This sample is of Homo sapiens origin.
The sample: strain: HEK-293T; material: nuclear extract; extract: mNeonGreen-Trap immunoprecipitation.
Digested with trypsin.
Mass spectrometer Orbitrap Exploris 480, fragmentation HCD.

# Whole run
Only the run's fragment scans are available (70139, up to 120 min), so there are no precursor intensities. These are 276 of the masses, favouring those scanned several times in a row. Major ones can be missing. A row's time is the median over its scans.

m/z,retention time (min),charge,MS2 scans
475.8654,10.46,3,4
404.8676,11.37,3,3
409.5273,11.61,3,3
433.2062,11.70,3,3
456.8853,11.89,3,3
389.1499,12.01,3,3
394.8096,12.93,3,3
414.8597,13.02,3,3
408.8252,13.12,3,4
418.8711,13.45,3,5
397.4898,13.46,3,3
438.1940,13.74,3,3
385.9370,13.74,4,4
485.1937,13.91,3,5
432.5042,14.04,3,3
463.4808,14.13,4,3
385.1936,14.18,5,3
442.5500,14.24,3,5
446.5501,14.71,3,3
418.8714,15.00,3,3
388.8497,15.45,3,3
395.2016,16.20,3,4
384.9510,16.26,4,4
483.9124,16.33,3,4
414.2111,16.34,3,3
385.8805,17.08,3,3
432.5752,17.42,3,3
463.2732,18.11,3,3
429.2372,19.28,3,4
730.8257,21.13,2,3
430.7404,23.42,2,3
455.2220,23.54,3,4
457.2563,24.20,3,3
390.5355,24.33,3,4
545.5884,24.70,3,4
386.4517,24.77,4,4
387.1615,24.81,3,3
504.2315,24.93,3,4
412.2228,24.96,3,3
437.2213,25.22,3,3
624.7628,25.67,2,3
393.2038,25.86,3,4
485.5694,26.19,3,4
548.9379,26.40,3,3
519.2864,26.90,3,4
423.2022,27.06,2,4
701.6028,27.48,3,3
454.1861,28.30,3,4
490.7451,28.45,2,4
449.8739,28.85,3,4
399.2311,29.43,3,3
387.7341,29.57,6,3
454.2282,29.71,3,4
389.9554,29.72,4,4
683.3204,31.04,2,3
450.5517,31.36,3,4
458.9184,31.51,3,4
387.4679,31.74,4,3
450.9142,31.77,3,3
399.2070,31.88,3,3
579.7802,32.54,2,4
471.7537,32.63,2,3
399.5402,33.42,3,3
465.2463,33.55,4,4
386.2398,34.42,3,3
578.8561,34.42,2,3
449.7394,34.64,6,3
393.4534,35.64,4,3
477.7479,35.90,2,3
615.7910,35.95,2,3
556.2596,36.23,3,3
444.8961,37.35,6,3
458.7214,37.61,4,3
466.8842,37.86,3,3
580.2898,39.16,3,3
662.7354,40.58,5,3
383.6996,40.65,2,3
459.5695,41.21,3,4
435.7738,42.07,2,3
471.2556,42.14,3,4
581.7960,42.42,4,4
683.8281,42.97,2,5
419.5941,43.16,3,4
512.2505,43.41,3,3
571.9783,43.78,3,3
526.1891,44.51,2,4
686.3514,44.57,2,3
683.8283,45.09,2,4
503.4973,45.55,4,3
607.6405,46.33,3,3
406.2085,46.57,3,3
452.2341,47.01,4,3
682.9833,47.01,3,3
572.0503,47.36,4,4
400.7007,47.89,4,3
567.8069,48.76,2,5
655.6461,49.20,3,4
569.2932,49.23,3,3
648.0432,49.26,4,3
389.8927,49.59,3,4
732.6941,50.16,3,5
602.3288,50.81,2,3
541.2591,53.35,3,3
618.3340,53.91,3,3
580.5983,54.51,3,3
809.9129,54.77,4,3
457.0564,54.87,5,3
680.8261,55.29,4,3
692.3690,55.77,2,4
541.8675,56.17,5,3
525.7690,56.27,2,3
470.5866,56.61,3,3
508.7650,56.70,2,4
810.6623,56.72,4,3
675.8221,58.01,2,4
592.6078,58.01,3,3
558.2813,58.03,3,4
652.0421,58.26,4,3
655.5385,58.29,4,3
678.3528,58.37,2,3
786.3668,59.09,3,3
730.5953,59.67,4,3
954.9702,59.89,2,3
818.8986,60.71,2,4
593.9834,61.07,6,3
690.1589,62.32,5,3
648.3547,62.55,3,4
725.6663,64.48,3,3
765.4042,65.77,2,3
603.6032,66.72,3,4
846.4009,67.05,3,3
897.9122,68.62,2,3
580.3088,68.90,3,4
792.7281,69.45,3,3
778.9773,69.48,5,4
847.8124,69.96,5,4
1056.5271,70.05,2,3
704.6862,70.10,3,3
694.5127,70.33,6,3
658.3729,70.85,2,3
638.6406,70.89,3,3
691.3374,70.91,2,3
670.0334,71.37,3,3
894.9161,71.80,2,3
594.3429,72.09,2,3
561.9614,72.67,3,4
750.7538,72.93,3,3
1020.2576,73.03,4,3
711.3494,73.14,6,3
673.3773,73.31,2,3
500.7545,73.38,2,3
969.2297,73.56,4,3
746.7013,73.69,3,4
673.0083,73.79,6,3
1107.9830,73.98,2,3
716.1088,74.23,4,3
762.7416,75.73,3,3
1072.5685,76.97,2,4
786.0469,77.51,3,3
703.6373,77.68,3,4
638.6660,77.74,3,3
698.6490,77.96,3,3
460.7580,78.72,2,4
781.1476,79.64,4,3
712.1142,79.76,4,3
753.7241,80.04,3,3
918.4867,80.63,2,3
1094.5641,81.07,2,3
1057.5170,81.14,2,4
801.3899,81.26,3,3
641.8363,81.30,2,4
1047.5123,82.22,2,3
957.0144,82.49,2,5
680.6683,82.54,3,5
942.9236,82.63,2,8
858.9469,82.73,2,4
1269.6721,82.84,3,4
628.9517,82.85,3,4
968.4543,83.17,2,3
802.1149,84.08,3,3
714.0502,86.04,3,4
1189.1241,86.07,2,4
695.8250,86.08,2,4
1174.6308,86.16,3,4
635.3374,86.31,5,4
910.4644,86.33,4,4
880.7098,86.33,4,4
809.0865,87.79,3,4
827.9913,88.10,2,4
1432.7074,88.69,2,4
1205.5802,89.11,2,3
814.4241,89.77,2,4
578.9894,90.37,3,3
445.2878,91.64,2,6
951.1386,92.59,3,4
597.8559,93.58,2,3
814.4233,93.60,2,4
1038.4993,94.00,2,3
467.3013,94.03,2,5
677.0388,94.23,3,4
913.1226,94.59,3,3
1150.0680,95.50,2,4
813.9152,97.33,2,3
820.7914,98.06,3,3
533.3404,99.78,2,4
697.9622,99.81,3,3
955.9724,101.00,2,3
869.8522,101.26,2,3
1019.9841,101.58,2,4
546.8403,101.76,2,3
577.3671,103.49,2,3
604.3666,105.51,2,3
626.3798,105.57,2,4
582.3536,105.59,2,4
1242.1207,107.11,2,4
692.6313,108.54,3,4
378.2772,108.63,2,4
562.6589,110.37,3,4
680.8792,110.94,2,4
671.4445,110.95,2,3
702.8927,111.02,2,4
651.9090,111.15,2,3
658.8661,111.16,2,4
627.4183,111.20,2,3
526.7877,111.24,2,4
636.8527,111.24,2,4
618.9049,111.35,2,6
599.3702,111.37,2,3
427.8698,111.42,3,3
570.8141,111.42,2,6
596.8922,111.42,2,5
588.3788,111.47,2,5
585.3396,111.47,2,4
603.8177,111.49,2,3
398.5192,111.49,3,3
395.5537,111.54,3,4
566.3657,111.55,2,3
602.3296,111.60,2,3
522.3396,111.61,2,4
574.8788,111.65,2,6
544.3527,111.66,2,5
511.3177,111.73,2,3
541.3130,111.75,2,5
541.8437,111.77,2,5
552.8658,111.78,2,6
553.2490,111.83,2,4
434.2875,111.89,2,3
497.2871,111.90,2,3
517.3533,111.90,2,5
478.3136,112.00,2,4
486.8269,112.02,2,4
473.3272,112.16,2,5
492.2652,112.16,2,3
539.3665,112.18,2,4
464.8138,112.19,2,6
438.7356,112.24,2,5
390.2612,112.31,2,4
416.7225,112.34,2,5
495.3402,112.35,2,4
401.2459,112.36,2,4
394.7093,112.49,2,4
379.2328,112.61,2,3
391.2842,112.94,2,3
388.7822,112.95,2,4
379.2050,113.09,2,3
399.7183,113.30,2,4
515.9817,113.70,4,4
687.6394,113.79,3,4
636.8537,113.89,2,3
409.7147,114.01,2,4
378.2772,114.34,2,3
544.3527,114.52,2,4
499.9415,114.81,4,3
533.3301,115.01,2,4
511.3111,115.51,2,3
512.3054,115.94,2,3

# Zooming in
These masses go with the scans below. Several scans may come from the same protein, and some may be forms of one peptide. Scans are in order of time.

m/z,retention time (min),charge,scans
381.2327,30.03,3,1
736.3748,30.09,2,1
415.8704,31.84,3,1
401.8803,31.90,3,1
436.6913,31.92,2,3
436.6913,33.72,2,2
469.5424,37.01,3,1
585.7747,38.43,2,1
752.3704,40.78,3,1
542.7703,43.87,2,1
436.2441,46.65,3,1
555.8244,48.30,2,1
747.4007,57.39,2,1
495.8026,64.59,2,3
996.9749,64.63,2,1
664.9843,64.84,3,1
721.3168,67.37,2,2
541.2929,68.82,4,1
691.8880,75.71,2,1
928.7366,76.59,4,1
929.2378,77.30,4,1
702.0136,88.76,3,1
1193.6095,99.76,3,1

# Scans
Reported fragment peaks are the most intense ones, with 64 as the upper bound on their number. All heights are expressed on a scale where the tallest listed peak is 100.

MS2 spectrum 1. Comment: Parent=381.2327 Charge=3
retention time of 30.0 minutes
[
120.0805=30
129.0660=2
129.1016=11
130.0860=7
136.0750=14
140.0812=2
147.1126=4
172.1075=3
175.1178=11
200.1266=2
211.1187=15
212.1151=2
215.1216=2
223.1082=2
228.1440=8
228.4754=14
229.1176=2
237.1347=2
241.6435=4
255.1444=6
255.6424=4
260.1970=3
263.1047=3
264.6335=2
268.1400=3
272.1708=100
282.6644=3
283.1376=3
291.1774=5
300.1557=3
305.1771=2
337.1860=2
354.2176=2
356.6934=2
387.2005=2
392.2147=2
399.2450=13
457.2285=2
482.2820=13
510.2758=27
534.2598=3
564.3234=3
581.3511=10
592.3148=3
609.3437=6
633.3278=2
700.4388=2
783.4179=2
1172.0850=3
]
Likeliest peptide: RYHAALAVLK
Confidence: probable
Other contenders: none found
Identified fragments: 147.1126 = y1 | 260.1970 = y2 | 457.2285 = b3 | 229.1176 = b3++ | 264.6335 = b4++ | 300.1557 = b5++ | 356.6934 = b6++ | 783.4179 = b7 | 392.2147 = b7++ | 129.1016 = y1-H2O | 130.0860 = y1-NH3 | 136.0750 = imm. Y

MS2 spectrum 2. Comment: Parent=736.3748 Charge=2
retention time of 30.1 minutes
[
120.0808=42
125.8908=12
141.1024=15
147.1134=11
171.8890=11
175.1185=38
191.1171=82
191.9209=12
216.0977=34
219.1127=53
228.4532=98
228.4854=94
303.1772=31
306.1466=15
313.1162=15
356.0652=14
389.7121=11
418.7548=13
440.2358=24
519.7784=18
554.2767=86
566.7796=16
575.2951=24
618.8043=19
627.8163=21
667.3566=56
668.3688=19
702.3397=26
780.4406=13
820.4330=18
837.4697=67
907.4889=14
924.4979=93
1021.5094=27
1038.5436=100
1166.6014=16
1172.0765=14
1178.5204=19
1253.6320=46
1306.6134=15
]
Likeliest peptide: AFSQNSGLINHQR
Confidence: confident
Other contenders: none found
Identified fragments: 175.1185 = y1 | 303.1772 = y2 | 440.2358 = y3 | 554.2767 = y4 | 667.3566 = y5 | 780.4406 = y6 | 837.4697 = y7 | 924.4979 = y8 | 1038.5436 = y9 | 519.7784 = y9++ | 1166.6014 = y10 | 1253.6320 = y11 | 219.1127 = b2 | 306.1466 = b3 | 820.4330 = y7-NH3 | 1021.5094 = y9-NH3 | 575.2951 = y10-NH3++ | 618.8043 = y11-NH3++ | 191.1171 = a2 | 216.0977 = int SQ | 120.0808 = imm. F

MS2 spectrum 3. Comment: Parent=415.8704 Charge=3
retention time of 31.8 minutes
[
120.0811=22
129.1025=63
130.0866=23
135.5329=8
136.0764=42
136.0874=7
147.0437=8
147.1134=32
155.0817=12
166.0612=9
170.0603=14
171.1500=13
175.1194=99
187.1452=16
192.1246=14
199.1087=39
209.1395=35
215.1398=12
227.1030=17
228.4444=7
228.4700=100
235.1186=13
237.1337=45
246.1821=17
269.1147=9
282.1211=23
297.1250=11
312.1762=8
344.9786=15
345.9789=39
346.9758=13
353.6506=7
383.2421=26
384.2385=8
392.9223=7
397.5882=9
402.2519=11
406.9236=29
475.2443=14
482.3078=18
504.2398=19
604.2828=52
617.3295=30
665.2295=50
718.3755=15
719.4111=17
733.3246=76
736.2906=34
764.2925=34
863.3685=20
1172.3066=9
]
Likeliest peptide: HPGSFDVVHVK plus an aluminium ion in place of three protons (+23.958 Da), site not determined
Confidence: probable
Other contenders: none found
Identified fragments: 147.1134 = y1 | 246.1821 = y2 | 383.2421 = y3 | 192.1246 = y3++ | 482.3078 = y4 | 235.1186 = b2 | 665.2295 = b6 | 764.2925 = b7 | 863.3685 = b8 | 129.1025 = y1-H2O | 130.0866 = y1-NH3 | 120.0811 = imm. F

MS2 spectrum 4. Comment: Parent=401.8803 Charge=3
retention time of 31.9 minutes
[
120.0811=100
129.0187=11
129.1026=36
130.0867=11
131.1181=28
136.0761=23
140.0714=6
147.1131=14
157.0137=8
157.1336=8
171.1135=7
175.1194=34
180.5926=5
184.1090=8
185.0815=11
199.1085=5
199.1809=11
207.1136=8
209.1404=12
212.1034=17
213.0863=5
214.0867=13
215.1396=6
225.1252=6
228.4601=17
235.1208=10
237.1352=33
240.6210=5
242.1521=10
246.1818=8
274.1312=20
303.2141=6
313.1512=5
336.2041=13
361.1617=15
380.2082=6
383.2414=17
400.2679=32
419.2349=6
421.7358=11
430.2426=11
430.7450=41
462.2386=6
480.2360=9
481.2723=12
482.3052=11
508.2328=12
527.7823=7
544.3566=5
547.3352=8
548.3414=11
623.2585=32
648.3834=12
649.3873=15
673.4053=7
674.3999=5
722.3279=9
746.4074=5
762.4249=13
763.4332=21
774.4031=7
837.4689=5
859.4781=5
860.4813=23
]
Against scan 3, this peptide measures about 41.97 Da lighter. The peaks in common include scan 3's b2, y1, y2, y3 and y4. Shifted by that mass: that scan's b6 to 623.2585, b7 to 722.3279.
Likeliest peptide: HPGSFD[Dehydrated]VVHVK
Confidence: possible
Other contenders: HPGS[Dehydrated]FDVVHVK [unlikely]
The peaks do not settle the modification site.
Identified fragments for the leading candidate: 147.1131 = y1 | 246.1818 = y2 | 383.2414 = y3 | 482.3052 = y4 | 235.1208 = b2 | 623.2585 = b6 | 722.3279 = b7 | 129.1026 = y1-H2O | 130.0867 = y1-NH3 | 274.1312 = b3-H2O | 361.1617 = b4-H2O | 508.2328 = b5-H2O | 336.2041 = int VVH | 120.0811 = imm. F

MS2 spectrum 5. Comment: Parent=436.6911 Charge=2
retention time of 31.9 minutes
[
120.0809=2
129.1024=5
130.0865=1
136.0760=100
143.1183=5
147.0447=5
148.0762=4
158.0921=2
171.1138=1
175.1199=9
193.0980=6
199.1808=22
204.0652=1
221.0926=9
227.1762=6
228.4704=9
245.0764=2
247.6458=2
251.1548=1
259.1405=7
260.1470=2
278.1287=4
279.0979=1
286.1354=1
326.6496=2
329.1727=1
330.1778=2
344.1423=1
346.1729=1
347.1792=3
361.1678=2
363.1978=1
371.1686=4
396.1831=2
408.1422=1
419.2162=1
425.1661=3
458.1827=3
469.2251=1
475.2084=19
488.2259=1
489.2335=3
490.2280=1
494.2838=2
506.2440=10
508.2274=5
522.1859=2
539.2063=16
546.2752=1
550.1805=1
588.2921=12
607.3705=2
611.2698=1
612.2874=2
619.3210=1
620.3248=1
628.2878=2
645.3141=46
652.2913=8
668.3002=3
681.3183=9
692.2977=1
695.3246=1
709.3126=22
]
Likeliest peptide: YGLNM[Oxidation]CR
Confidence: confident
Other contenders: none found
Identified fragments: 175.1199 = y1 | 278.1287 = y2 | 425.1661 = y3 | 539.2063 = y4 | 652.2913 = y5 | 326.6496 = y5++ | 709.3126 = y6 | 221.0926 = b2 | 158.0921 = y1-NH3 | 361.1678 = y3-CH4SO | 408.1422 = y3-NH3 | 475.2084 = y4-CH4SO | 522.1859 = y4-NH3 | 588.2921 = y5-CH4SO | 645.3141 = y6-CH4SO | 193.0980 = a2 | 143.1183 = int GL-CO | 171.1138 = int GL | 136.0760 = imm. Y

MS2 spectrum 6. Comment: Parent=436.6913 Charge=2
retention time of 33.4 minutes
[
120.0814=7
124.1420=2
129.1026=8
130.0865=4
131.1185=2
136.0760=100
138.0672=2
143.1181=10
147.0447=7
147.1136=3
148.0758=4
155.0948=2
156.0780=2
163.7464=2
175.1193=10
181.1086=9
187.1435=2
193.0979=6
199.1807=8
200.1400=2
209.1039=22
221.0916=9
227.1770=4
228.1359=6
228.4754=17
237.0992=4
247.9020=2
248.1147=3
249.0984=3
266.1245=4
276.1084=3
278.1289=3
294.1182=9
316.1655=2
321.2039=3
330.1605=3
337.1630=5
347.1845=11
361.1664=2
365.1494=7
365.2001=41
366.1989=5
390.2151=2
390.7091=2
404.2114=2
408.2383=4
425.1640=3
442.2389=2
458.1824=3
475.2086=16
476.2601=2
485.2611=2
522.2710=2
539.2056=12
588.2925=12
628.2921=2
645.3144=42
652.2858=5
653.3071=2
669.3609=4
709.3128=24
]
The same precursor as scan 5. Shared peaks include scan 5's b2, y1, y2, y3, y4, y5 and y6.
Likeliest peptide: YGLNM[Oxidation]CR
Confidence: confident
Other contenders: none found
Identified fragments: 175.1193 = y1 | 278.1289 = y2 | 425.1640 = y3 | 539.2056 = y4 | 652.2858 = y5 | 709.3128 = y6 | 221.0916 = b2 | 361.1664 = y3-CH4SO | 475.2086 = y4-CH4SO | 588.2925 = y5-CH4SO | 645.3144 = y6-CH4SO | 316.1655 = b3-H2O | 193.0979 = a2 | 136.0760 = imm. Y

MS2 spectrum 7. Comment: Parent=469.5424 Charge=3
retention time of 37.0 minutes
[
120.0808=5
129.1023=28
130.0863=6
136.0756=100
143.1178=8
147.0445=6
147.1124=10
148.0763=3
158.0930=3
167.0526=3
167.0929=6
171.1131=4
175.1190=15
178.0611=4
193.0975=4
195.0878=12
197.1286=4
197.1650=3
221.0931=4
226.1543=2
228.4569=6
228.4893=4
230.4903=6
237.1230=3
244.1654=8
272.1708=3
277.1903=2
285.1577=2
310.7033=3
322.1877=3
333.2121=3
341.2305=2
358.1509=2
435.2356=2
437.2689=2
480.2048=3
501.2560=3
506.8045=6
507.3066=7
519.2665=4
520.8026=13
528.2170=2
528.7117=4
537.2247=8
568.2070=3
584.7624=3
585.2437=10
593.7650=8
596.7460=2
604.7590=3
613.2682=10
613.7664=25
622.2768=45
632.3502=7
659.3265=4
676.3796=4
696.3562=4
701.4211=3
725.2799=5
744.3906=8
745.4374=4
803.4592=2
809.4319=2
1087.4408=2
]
Relative to scan 5, the neutral mass is about 534.24 Da heavier. Recurring here: scan 5's b2 and y1. Moved by the same mass, divided by the ion's charge: scan 5's y5++ to 593.7650 (y9++ here).
Likeliest peptide: YGLNM[Oxidation]CRQCFR
Confidence: confident
Other contenders: none found
Identified fragments: 175.1190 = y1 | 322.1877 = y2 | 480.2048 = y7++ | 537.2247 = y8++ | 593.7650 = y9++ | 622.2768 = y10++ | 221.0931 = b2 | 158.0930 = y1-NH3 | 528.7117 = y8-NH3++ | 613.7664 = y10-NH3++ | 193.0975 = a2 | 143.1178 = int GL-CO | 171.1131 = int GL | 285.1577 = int GLN | 120.0808 = imm. F | 136.0756 = imm. Y

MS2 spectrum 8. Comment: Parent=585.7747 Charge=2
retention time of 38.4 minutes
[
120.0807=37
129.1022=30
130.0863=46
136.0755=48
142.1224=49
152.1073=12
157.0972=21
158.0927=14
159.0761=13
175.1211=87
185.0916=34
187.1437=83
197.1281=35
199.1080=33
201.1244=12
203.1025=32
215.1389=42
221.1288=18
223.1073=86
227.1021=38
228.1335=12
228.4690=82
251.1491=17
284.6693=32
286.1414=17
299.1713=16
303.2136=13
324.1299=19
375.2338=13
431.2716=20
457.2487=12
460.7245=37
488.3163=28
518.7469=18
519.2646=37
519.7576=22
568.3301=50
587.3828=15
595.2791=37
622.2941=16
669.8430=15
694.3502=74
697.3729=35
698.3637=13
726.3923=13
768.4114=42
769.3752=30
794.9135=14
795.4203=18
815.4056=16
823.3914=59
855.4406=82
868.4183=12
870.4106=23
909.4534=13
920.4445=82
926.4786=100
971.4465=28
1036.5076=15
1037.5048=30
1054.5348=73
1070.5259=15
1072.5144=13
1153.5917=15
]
Likeliest peptide: SYPEVYQER
Confidence: confident
Other contenders: none found
Identified fragments: 175.1211 = y1 | 595.2791 = y4 | 694.3502 = y5 | 823.3914 = y6 | 920.4445 = y7 | 460.7245 = y7++ | 158.0927 = y1-NH3 | 223.1073 = a2 | 136.0755 = imm. Y
Looks chimeric with: ITTTFGEHLNAVQASAEHQKR [z=4] - 215.1389 = b2 | 303.2136 = y2 | 431.2716 = y3 | 568.3301 = y4 | 697.3729 = y5 | 768.4114 = y6 | 855.4406 = y7 | 926.4786 = y8 | 1054.5348 = y9

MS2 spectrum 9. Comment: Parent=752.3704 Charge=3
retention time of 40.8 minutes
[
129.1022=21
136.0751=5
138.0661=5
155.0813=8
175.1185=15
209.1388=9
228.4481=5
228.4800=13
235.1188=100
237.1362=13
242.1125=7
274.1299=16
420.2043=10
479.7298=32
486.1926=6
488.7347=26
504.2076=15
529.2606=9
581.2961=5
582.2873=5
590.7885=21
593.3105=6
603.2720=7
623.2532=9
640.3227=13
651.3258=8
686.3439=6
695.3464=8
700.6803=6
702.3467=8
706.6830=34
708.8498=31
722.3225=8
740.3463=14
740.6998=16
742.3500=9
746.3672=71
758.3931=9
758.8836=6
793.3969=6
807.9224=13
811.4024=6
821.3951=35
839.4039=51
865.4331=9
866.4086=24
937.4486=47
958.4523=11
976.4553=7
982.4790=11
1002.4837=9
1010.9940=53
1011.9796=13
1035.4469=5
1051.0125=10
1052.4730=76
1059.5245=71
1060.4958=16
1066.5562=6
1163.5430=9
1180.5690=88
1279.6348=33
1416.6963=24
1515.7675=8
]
Likeliest peptide: HPGSFDVVHVKDANGNSFATR
Confidence: confident
Other contenders: none found
Identified fragments: 175.1185 = y1 | 695.3464 = y6 | 866.4086 = y8 | 937.4486 = y9 | 1052.4730 = y10 | 1180.5690 = y11 | 590.7885 = y11++ | 1279.6348 = y12 | 640.3227 = y12++ | 1416.6963 = y13 | 708.8498 = y13++ | 1515.7675 = y14 | 758.3931 = y14++ | 807.9224 = y15++ | 865.4331 = y16++ | 982.4790 = y18++ | 1010.9940 = y19++ | 1059.5245 = y20++ | 706.6830 = y20+++ | 235.1188 = b2 | 839.4039 = b8 | 420.2043 = b8++ | 976.4553 = b9 | 488.7347 = b9++ | 1035.4469 = y10-NH3 | 1163.5430 = y11-NH3 | 1002.4837 = y19-NH3++ | 1051.0125 = y20-NH3++ | 274.1299 = b3-H2O | 623.2532 = b6-H2O | 722.3225 = b7-H2O | 821.3951 = b8-H2O | 958.4523 = b9-H2O | 479.7298 = b9-H2O++ | 529.2606 = b10-H2O++ | 593.3105 = b11-H2O++ | 686.3439 = b13-H2O++ | 746.3672 = precursor-H2O+++ | 155.0813 = int PG | 209.1388 = int VH-CO | 237.1362 = int VH | 242.1125 = int PGS | 504.2076 = int PGSFD | 603.2720 = int PGSFDV

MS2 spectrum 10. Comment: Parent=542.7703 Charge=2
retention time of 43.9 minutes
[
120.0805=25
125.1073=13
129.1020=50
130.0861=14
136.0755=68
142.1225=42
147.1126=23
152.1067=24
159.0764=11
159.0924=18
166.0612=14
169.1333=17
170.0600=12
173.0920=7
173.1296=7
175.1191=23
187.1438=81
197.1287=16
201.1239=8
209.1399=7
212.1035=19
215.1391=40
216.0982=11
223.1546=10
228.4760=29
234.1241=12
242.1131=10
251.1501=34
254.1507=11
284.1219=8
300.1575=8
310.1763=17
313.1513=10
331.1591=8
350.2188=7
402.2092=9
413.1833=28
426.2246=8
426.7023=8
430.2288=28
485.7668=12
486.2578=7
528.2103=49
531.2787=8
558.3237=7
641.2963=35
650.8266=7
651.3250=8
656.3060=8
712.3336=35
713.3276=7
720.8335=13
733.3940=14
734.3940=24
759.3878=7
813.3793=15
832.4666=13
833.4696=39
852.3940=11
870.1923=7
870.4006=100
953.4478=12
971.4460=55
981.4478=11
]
Likeliest peptide: LTGTAIDCYK
Confidence: confident
Other contenders: none found
Identified fragments: 147.1126 = y1 | 310.1763 = y2 | 413.1833 = y3 | 528.2103 = y4 | 641.2963 = y5 | 712.3336 = y6 | 813.3793 = y7 | 870.4006 = y8 | 971.4460 = y9 | 215.1391 = b2 | 129.1020 = y1-H2O | 130.0861 = y1-NH3 | 852.3940 = y8-H2O | 426.7023 = y8-H2O++ | 953.4478 = y9-H2O | 197.1287 = b2-H2O | 254.1507 = b3-H2O | 187.1438 = a2 | 159.0764 = int TG | 173.0920 = int TA | 300.1575 = int AID | 331.1591 = int TGTA | 136.0755 = imm. Y

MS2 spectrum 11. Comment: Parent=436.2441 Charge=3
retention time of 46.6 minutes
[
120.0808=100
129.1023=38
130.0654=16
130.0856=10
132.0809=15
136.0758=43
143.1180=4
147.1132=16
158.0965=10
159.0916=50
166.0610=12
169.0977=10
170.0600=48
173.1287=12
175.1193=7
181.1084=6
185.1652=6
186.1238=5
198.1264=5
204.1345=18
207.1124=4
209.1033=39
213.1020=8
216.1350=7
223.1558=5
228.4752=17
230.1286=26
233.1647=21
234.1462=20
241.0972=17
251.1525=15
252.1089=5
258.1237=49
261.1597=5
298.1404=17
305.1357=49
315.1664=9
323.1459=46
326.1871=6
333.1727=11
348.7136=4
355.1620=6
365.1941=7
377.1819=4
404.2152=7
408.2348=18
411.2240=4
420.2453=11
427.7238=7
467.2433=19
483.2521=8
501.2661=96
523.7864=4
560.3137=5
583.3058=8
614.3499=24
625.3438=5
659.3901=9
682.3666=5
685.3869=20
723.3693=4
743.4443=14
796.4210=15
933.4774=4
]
Likeliest peptide: FIIHNVYSVSK
Confidence: confident
Other contenders: none found
Identified fragments: 147.1132 = y1 | 234.1462 = y2 | 420.2453 = y4 | 583.3058 = y5 | 682.3666 = y6 | 796.4210 = y7 | 933.4774 = y8 | 467.2433 = y8++ | 523.7864 = y9++ | 261.1597 = b2 | 625.3438 = b5 | 129.1023 = y1-H2O | 130.0856 = y1-NH3 | 216.1350 = y2-H2O | 333.1727 = y6-NH3++ | 233.1647 = a2 | 365.1941 = int IHN | 377.1819 = int NVY | 120.0808 = imm. F | 136.0758 = imm. Y
Looks chimeric with: WAIPAEGK [z=2] - 204.1345 = y2 | 258.1237 = b2 | 404.2152 = y4 | 501.2661 = y5 | 614.3499 = y6 | 685.3869 = y7

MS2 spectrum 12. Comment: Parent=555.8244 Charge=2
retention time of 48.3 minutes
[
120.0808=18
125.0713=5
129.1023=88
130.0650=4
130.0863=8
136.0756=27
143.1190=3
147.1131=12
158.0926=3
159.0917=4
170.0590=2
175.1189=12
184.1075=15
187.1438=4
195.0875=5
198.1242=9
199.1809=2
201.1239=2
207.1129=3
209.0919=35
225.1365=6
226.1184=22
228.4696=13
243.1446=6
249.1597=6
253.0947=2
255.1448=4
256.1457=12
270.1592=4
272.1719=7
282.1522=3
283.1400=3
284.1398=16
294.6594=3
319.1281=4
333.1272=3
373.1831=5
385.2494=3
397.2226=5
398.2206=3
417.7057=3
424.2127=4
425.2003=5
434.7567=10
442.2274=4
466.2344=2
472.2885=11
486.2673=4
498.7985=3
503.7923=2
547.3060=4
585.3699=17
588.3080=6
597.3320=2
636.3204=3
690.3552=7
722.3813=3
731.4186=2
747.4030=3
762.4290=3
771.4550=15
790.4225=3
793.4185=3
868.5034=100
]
Likeliest peptide: NKPWISLPR
Confidence: confident
Other contenders: none found
Identified fragments: 175.1189 = y1 | 272.1719 = y2 | 385.2494 = y3 | 472.2885 = y4 | 585.3699 = y5 | 771.4550 = y6 | 868.5034 = y7 | 434.7567 = y7++ | 498.7985 = y8++ | 243.1446 = b2 | 158.0926 = y1-NH3 | 255.1448 = y2-NH3 | 225.1365 = b2-H2O | 226.1184 = b2-NH3 | 547.3060 = precursor-NH3++ | 397.2226 = int PWI | 159.0917 = imm. W

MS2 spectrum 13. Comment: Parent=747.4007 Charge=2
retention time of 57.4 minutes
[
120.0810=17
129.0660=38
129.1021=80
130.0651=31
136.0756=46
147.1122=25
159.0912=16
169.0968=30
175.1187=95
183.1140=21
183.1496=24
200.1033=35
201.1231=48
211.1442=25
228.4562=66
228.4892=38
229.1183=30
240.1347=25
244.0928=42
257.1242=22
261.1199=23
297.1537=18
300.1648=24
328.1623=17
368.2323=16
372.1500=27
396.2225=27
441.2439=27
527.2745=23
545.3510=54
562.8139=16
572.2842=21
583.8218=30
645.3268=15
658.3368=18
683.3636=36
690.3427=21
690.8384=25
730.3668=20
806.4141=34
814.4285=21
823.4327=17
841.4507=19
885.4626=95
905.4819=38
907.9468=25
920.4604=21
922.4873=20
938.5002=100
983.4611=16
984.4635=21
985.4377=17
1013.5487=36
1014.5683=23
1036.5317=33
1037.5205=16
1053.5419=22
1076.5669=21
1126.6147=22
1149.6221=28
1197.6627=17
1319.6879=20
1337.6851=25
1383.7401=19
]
Likeliest peptide: GAAGALMVYDITRR
Confidence: confident
Other contenders: none found
Identified fragments: 175.1187 = y1 | 545.3510 = y4 | 823.4327 = y6 | 1053.5419 = y8 | 527.2745 = y8++ | 583.8218 = y9++ | 683.3636 = y12++ | 129.0660 = b2 | 200.1033 = b3 | 257.1242 = b4 | 328.1623 = b5 | 441.2439 = b6 | 572.2842 = b7 | 1319.6879 = b13 | 806.4141 = y6-NH3 | 905.4819 = y7-NH3 | 1036.5317 = y8-NH3 | 1149.6221 = y9-NH3 | 300.1648 = a5 | 136.0756 = imm. Y

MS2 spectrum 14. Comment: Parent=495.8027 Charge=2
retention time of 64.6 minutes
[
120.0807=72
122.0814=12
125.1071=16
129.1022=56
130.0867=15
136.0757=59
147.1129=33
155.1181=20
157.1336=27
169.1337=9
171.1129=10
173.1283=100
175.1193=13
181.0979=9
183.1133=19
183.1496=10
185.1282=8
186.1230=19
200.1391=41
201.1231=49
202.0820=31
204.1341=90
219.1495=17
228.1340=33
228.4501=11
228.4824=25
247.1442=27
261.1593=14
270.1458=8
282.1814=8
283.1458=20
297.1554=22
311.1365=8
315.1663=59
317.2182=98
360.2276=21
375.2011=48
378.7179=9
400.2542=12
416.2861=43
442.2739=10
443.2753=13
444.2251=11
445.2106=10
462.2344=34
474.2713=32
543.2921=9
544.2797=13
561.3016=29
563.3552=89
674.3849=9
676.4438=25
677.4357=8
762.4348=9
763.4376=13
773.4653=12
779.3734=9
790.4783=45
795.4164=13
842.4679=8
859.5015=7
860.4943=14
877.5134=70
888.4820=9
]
Likeliest peptide: LSNIFVIGK
Confidence: confident
Other contenders: none found
Identified fragments: 147.1129 = y1 | 204.1341 = y2 | 317.2182 = y3 | 416.2861 = y4 | 563.3552 = y5 | 282.1814 = y5++ | 676.4438 = y6 | 790.4783 = y7 | 877.5134 = y8 | 201.1231 = b2 | 315.1663 = b3 | 674.3849 = b6 | 129.1022 = y1-H2O | 130.0867 = y1-NH3 | 186.1230 = y2-H2O | 859.5015 = y8-H2O | 860.4943 = y8-NH3 | 183.1133 = b2-H2O | 297.1554 = b3-H2O | 173.1283 = a2 | 171.1129 = int IG | 200.1391 = int NI-CO | 202.0820 = int SN | 219.1495 = int FV-CO | 228.1340 = int NI | 247.1442 = int FV | 261.1593 = int IF | 360.2276 = int IFV | 375.2011 = int NIF | 462.2344 = int SNIF | 474.2713 = int NIFV | 120.0807 = imm. F

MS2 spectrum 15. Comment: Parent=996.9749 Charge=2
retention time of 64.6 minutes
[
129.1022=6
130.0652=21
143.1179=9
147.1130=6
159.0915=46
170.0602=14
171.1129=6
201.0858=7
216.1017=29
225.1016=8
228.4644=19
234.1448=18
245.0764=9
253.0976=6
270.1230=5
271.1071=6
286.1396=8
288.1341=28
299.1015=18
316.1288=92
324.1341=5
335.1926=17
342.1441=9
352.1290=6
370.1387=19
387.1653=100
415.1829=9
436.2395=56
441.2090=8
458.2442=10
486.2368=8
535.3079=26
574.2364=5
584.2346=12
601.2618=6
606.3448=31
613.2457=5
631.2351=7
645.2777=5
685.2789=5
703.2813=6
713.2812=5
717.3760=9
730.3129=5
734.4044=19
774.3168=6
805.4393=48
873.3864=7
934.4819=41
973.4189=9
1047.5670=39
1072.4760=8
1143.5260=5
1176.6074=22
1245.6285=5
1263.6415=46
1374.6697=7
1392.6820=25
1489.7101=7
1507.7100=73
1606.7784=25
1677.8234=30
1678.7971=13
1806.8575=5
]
Likeliest peptide: WEAVDESELEAQAVTTSK
Confidence: confident
Other contenders: none found
Identified fragments: 147.1130 = y1 | 234.1448 = y2 | 335.1926 = y3 | 436.2395 = y4 | 535.3079 = y5 | 606.3448 = y6 | 734.4044 = y7 | 805.4393 = y8 | 934.4819 = y9 | 1047.5670 = y10 | 1176.6074 = y11 | 1263.6415 = y12 | 1392.6820 = y13 | 1507.7100 = y14 | 1606.7784 = y15 | 1677.8234 = y16 | 1806.8575 = y17 | 316.1288 = b2 | 387.1653 = b3 | 486.2368 = b4 | 601.2618 = b5 | 129.1022 = y1-H2O | 717.3760 = y7-NH3 | 1245.6285 = y12-H2O | 1374.6697 = y13-H2O | 1489.7101 = y14-H2O | 288.1341 = a2 | 143.1179 = int AV-CO | 171.1129 = int AV | 201.0858 = int EA | 245.0764 = int DE | 286.1396 = int AVD | 415.1829 = int EAVD | 159.0915 = imm. W

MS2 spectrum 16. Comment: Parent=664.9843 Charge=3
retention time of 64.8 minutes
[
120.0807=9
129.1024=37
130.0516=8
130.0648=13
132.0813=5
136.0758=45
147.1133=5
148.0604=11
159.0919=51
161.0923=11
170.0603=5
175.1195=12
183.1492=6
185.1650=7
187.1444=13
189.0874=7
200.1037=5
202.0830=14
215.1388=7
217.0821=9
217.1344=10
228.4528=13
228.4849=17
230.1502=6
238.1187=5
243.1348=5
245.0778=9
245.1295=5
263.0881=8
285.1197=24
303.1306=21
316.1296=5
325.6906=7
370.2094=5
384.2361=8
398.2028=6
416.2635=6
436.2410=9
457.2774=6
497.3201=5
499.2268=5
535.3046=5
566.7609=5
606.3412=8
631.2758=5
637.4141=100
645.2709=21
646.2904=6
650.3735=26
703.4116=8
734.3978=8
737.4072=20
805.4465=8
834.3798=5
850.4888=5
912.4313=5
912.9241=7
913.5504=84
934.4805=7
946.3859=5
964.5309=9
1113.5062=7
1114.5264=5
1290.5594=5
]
The same neutral mass as scan 15, at another charge and at about the same time. The peaks in common include that scan's b2, y1, y4, y5, y6, y7, y8 and y9.
Likeliest peptide: WEAVDESELEAQAVTTSK
Confidence: probable
Other contenders: none found
Identified fragments: 147.1133 = y1 | 436.2410 = y4 | 535.3046 = y5 | 606.3412 = y6 | 734.3978 = y7 | 805.4465 = y8 | 934.4805 = y9 | 316.1296 = b2 | 946.3859 = b8 | 129.1024 = y1-H2O | 159.0919 = imm. W

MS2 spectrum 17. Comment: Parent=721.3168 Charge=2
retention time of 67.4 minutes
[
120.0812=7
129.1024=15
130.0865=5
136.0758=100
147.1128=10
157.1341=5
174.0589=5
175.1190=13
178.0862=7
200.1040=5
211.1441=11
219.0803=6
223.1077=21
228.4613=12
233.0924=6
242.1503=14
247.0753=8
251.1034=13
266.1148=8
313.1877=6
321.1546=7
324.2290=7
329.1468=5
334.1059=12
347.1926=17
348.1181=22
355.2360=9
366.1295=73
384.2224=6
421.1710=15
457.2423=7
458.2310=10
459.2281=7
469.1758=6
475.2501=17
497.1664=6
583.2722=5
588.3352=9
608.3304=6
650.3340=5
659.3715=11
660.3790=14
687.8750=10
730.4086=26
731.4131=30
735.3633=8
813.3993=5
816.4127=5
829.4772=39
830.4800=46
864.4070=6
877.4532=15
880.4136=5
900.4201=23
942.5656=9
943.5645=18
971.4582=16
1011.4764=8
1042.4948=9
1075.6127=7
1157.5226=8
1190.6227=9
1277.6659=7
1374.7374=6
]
Likeliest peptide: EGPM[Oxidation]FEAMIMNR
Confidence: probable
Other contenders: none found
Identified fragments: 175.1190 = y1 | 735.3633 = y6 | 864.4070 = y7 | 1011.4764 = y8 | 266.1148 = b3-H2O | 120.0812 = imm. F
Looks chimeric with: YSDMIVAAIQAEK [z=2] - 147.1128 = y1 | 251.1034 = b2 | 347.1926 = y3 | 366.1295 = b3 | 475.2501 = y4 | 497.1664 = b4 | 588.3352 = y5 | 659.3715 = y6 | 730.4086 = y7 | 829.4772 = y8 | 942.5656 = y9

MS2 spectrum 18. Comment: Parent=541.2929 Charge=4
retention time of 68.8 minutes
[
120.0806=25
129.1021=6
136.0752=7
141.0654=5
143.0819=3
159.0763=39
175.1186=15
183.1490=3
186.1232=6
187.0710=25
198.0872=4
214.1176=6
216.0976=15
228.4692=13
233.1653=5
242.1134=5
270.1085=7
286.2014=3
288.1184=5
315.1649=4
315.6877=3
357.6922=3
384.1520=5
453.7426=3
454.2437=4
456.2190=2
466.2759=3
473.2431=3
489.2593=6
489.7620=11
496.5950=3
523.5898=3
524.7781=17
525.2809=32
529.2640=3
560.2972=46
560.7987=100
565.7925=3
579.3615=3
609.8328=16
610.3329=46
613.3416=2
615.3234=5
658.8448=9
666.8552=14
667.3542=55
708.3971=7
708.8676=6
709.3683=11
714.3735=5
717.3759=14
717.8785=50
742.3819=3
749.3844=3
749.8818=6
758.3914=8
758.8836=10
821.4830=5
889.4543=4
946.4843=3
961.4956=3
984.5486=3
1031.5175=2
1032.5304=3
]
Likeliest peptide: FIKPIFTDESYLELYRK
Confidence: probable
Other contenders: none found
Identified fragments: 466.2759 = y3 | 579.3615 = y4 | 708.3971 = y5 | 821.4830 = y6 | 984.5486 = y7 | 129.1021 = y1-H2O | 186.1232 = b3-H2O++ | 233.1653 = a2 | 120.0806 = imm. F | 136.0752 = imm. Y

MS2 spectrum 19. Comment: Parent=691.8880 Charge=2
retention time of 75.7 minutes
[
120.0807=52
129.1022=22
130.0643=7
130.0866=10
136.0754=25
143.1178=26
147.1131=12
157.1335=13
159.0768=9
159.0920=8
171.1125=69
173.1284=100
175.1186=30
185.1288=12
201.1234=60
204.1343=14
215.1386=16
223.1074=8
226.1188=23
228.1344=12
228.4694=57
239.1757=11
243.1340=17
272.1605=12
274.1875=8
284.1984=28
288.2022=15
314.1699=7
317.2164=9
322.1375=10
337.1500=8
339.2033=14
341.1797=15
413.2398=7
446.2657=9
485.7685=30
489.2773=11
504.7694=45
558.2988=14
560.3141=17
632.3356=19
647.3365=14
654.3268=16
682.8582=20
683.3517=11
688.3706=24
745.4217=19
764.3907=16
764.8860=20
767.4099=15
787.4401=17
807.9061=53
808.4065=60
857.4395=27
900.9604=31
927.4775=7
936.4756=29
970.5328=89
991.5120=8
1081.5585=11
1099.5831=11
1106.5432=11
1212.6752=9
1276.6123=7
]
Likeliest peptide: VALEPQLWELGK
Confidence: confident
Other contenders: none found
Identified fragments: 147.1131 = y1 | 204.1343 = y2 | 317.2164 = y3 | 446.2657 = y4 | 632.3356 = y5 | 745.4217 = y6 | 970.5328 = y8 | 485.7685 = y8++ | 1099.5831 = y9 | 1212.6752 = y10 | 171.1125 = b2 | 284.1984 = b3 | 413.2398 = b4 | 129.1022 = y1-H2O | 130.0866 = y1-NH3 | 1081.5585 = y9-H2O | 143.1178 = a2 | 314.1699 = int ALE | 339.2033 = int PQL | 654.3268 = int PQLWE | 767.4099 = int PQLWEL | 159.0920 = imm. W

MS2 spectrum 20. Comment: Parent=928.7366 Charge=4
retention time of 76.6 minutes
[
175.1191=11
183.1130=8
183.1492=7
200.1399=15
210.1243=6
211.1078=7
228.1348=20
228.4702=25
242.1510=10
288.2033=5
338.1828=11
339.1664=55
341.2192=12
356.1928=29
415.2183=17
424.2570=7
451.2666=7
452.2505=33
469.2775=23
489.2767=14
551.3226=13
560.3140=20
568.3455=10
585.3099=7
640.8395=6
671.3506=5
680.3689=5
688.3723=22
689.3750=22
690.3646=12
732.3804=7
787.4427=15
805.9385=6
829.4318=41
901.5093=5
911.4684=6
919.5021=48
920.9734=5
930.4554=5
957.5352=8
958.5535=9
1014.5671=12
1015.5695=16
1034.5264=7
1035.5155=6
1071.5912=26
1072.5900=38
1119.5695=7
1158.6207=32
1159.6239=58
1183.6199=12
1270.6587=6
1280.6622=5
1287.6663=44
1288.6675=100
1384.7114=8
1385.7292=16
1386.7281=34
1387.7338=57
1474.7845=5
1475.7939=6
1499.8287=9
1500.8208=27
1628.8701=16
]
Likeliest peptide: AVPIPPHPIYIPPSMM[Oxidation]EHTLPPPPSGLPFNAQPR
Confidence: likely
Other contenders: AVPIPPHPIYIPPSM[Oxidation]MEHTLPPPPSGLPFNAQPR [unlikely]
The peaks do not settle the modification site.
Identified fragments for the leading candidate: 175.1191 = y1 | 585.3099 = y5 | 732.3804 = y6 | 829.4318 = y7 | 415.2183 = y7++ | 1183.6199 = y11 | 1280.6622 = y12 | 640.8395 = y12++ | 689.3750 = y13++ | 1474.7845 = y14 | 805.9385 = b15++ | 1119.5695 = b20++ | 1385.7292 = b26++ | 680.3689 = y13-H2O++ | 1475.7939 = y14 13C

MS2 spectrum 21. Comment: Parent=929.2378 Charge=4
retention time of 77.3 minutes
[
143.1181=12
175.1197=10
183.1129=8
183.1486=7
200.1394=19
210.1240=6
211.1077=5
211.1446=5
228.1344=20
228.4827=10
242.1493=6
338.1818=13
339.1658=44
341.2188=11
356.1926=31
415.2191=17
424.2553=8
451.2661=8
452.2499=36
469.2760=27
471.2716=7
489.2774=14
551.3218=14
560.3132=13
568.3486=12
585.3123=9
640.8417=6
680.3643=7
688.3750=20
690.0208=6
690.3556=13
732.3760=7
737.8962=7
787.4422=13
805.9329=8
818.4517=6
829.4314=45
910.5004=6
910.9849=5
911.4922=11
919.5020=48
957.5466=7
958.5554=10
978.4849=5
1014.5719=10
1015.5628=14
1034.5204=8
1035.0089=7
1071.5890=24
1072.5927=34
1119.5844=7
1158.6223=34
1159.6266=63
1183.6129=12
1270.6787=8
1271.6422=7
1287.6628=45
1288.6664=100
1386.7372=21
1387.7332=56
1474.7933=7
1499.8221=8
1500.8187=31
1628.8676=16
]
Likeliest peptide: AVPIPPHPIYIPPSMM[Oxidation]EHTLPPPPSGLPFNAQPR selected as M+2
Confidence: possible
Other contenders: AVPIPPHPIYIPPSM[Oxidation]MEHTLPPPPSGLPFNAQPR selected as M+2 [unlikely]
The peaks do not settle the modification site.
Identified fragments for the leading candidate: 175.1197 = y1 | 471.2716 = y4 | 585.3123 = y5 | 732.3760 = y6 | 829.4314 = y7 | 415.2191 = y7++ | 1183.6129 = y11 | 640.8417 = y12++ | 1474.7933 = y14 | 737.8962 = y14++ | 805.9329 = b15++ | 1119.5844 = b20++ | 680.3643 = y13-H2O++ | 143.1181 = a2

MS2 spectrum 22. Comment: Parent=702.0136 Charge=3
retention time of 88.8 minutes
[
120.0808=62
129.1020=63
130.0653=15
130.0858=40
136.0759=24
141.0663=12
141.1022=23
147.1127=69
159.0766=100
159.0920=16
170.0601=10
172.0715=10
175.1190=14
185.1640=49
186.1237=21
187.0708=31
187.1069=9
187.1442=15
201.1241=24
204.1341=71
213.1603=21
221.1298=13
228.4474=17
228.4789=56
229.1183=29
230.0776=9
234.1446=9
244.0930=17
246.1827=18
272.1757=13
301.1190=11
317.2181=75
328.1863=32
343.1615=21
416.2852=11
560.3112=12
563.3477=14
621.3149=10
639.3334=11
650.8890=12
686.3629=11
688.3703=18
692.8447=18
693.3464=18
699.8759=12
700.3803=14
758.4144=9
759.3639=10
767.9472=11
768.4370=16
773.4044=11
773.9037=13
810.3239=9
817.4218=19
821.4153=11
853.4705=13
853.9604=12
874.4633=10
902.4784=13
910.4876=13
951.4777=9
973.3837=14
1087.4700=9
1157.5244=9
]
Against scan 14, the neutral mass is about 1113.43 Da heavier. The peaks in common include scan 14's y1, y2, y3, y4 and y5.
Likeliest peptide: DANGNSFATRLS[Phospho]NIFVIGK
Confidence: probable
Other contenders: DANGNSFAT[Phospho]RLSNIFVIGK [unlikely]
The peaks do not settle the modification site.
Identified fragments for the leading candidate: 147.1127 = y1 | 204.1341 = y2 | 317.2181 = y3 | 416.2852 = y4 | 563.3477 = y5 | 699.8759 = y12++ | 773.4044 = y13++ | 187.0708 = b2 | 129.1020 = y1-H2O | 130.0858 = y1-NH3 | 186.1237 = y2-H2O | 187.1069 = y2-NH3 | 650.8890 = y12-H3PO4++ | 767.9472 = y14-H3PO4++ | 853.4705 = y16-H3PO4++ | 910.4876 = y17-H3PO4++ | 159.0766 = a2 | 172.0715 = int NG | 185.1640 = int VI-CO | 213.1603 = int VI | 120.0808 = imm. F | 700.3803 = y12++ 13C | 773.9037 = y13++ 13C

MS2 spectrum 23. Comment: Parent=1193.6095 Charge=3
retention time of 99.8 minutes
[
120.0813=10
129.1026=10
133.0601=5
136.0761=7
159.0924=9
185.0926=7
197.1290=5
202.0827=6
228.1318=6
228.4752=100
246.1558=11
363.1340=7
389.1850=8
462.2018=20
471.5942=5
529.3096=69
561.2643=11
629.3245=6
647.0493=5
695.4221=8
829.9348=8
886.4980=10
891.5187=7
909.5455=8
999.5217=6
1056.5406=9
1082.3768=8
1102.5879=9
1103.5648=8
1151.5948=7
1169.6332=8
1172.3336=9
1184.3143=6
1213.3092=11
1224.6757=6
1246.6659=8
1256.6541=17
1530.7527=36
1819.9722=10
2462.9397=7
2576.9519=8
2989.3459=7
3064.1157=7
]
Likeliest peptide: no reliable match

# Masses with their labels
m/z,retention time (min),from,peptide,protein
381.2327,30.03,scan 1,RYHAALAVLK,PXMP4
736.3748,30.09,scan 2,AFSQNSGLINHQR,ZNF24
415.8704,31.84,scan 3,"HPGSFDVVHVK and an aluminium ion in place of three protons (+23.958 Da), position not fixed by the fragments",RPS4X (or a close relative)
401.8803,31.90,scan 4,HPGSFD[Dehydrated]VVHVK (site uncertain),RPS4X (or a close relative)
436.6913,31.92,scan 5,YGLNM[Oxidation]CR,RPS29
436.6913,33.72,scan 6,YGLNM[Oxidation]CR,RPS29
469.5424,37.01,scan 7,YGLNM[Oxidation]CRQCFR,RPS29
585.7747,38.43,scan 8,SYPEVYQER,DEPDC1B
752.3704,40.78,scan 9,HPGSFDVVHVKDANGNSFATR,RPS4X (or a close relative)
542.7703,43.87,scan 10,LTGTAIDCYK,PRPF38A
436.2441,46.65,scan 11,FIIHNVYSVSK,DEPDC1B
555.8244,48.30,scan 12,NKPWISLPR,RPS4X (or a close relative)
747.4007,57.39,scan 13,GAAGALMVYDITRR,RAB14
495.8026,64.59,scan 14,LSNIFVIGK,RPS4X
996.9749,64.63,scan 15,WEAVDESELEAQAVTTSK,U2SURP
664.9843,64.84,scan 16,WEAVDESELEAQAVTTSK,U2SURP
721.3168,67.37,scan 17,EGPM[Oxidation]FEAMIMNR,U2SURP
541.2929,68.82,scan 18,FIKPIFTDESYLELYRK,EXOSC10
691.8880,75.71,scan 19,VALEPQLWELGK,LPCAT4
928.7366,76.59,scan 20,AVPIPPHPIYIPPSMM[Oxidation]EHTLPPPPSGLPFNAQPR (site uncertain),U2SURP
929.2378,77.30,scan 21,AVPIPPHPIYIPPSMM[Oxidation]EHTLPPPPSGLPFNAQPR selected as M+2 (site uncertain),U2SURP
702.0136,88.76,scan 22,DANGNSFATRLS[Phospho]NIFVIGK (site uncertain),RPS4X
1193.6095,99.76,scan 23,not assigned,-

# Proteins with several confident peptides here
- Scans 3, 4, 9, 12, 14 and 22: 5 peptides of Small ribosomal subunit protein eS4, X isoform (RPS4X, P62701). These scans cover residues 201-230 and 232-240 of its 263 residues. 3 of the peptides could also come from a close relative.
- Scans 5, 6 and 7: 2 peptides of Small ribosomal subunit protein uS14 (RPS29, P62273). These scans cover residues 34-44 of its 56 residues.
- Scans 8 and 11: 2 peptides of DEP domain-containing protein 1B (DEPDC1B, Q8WUY9). These scans cover residues 216-226 and 480-488 of its 529 residues.
- Scans 15, 16, 17, 20 and 21: 3 peptides of U2 snRNP-associated SURP motif-containing protein (U2SURP, O15042). These scans cover residues 355-388, 441-452 and 761-778 of its 1029 residues.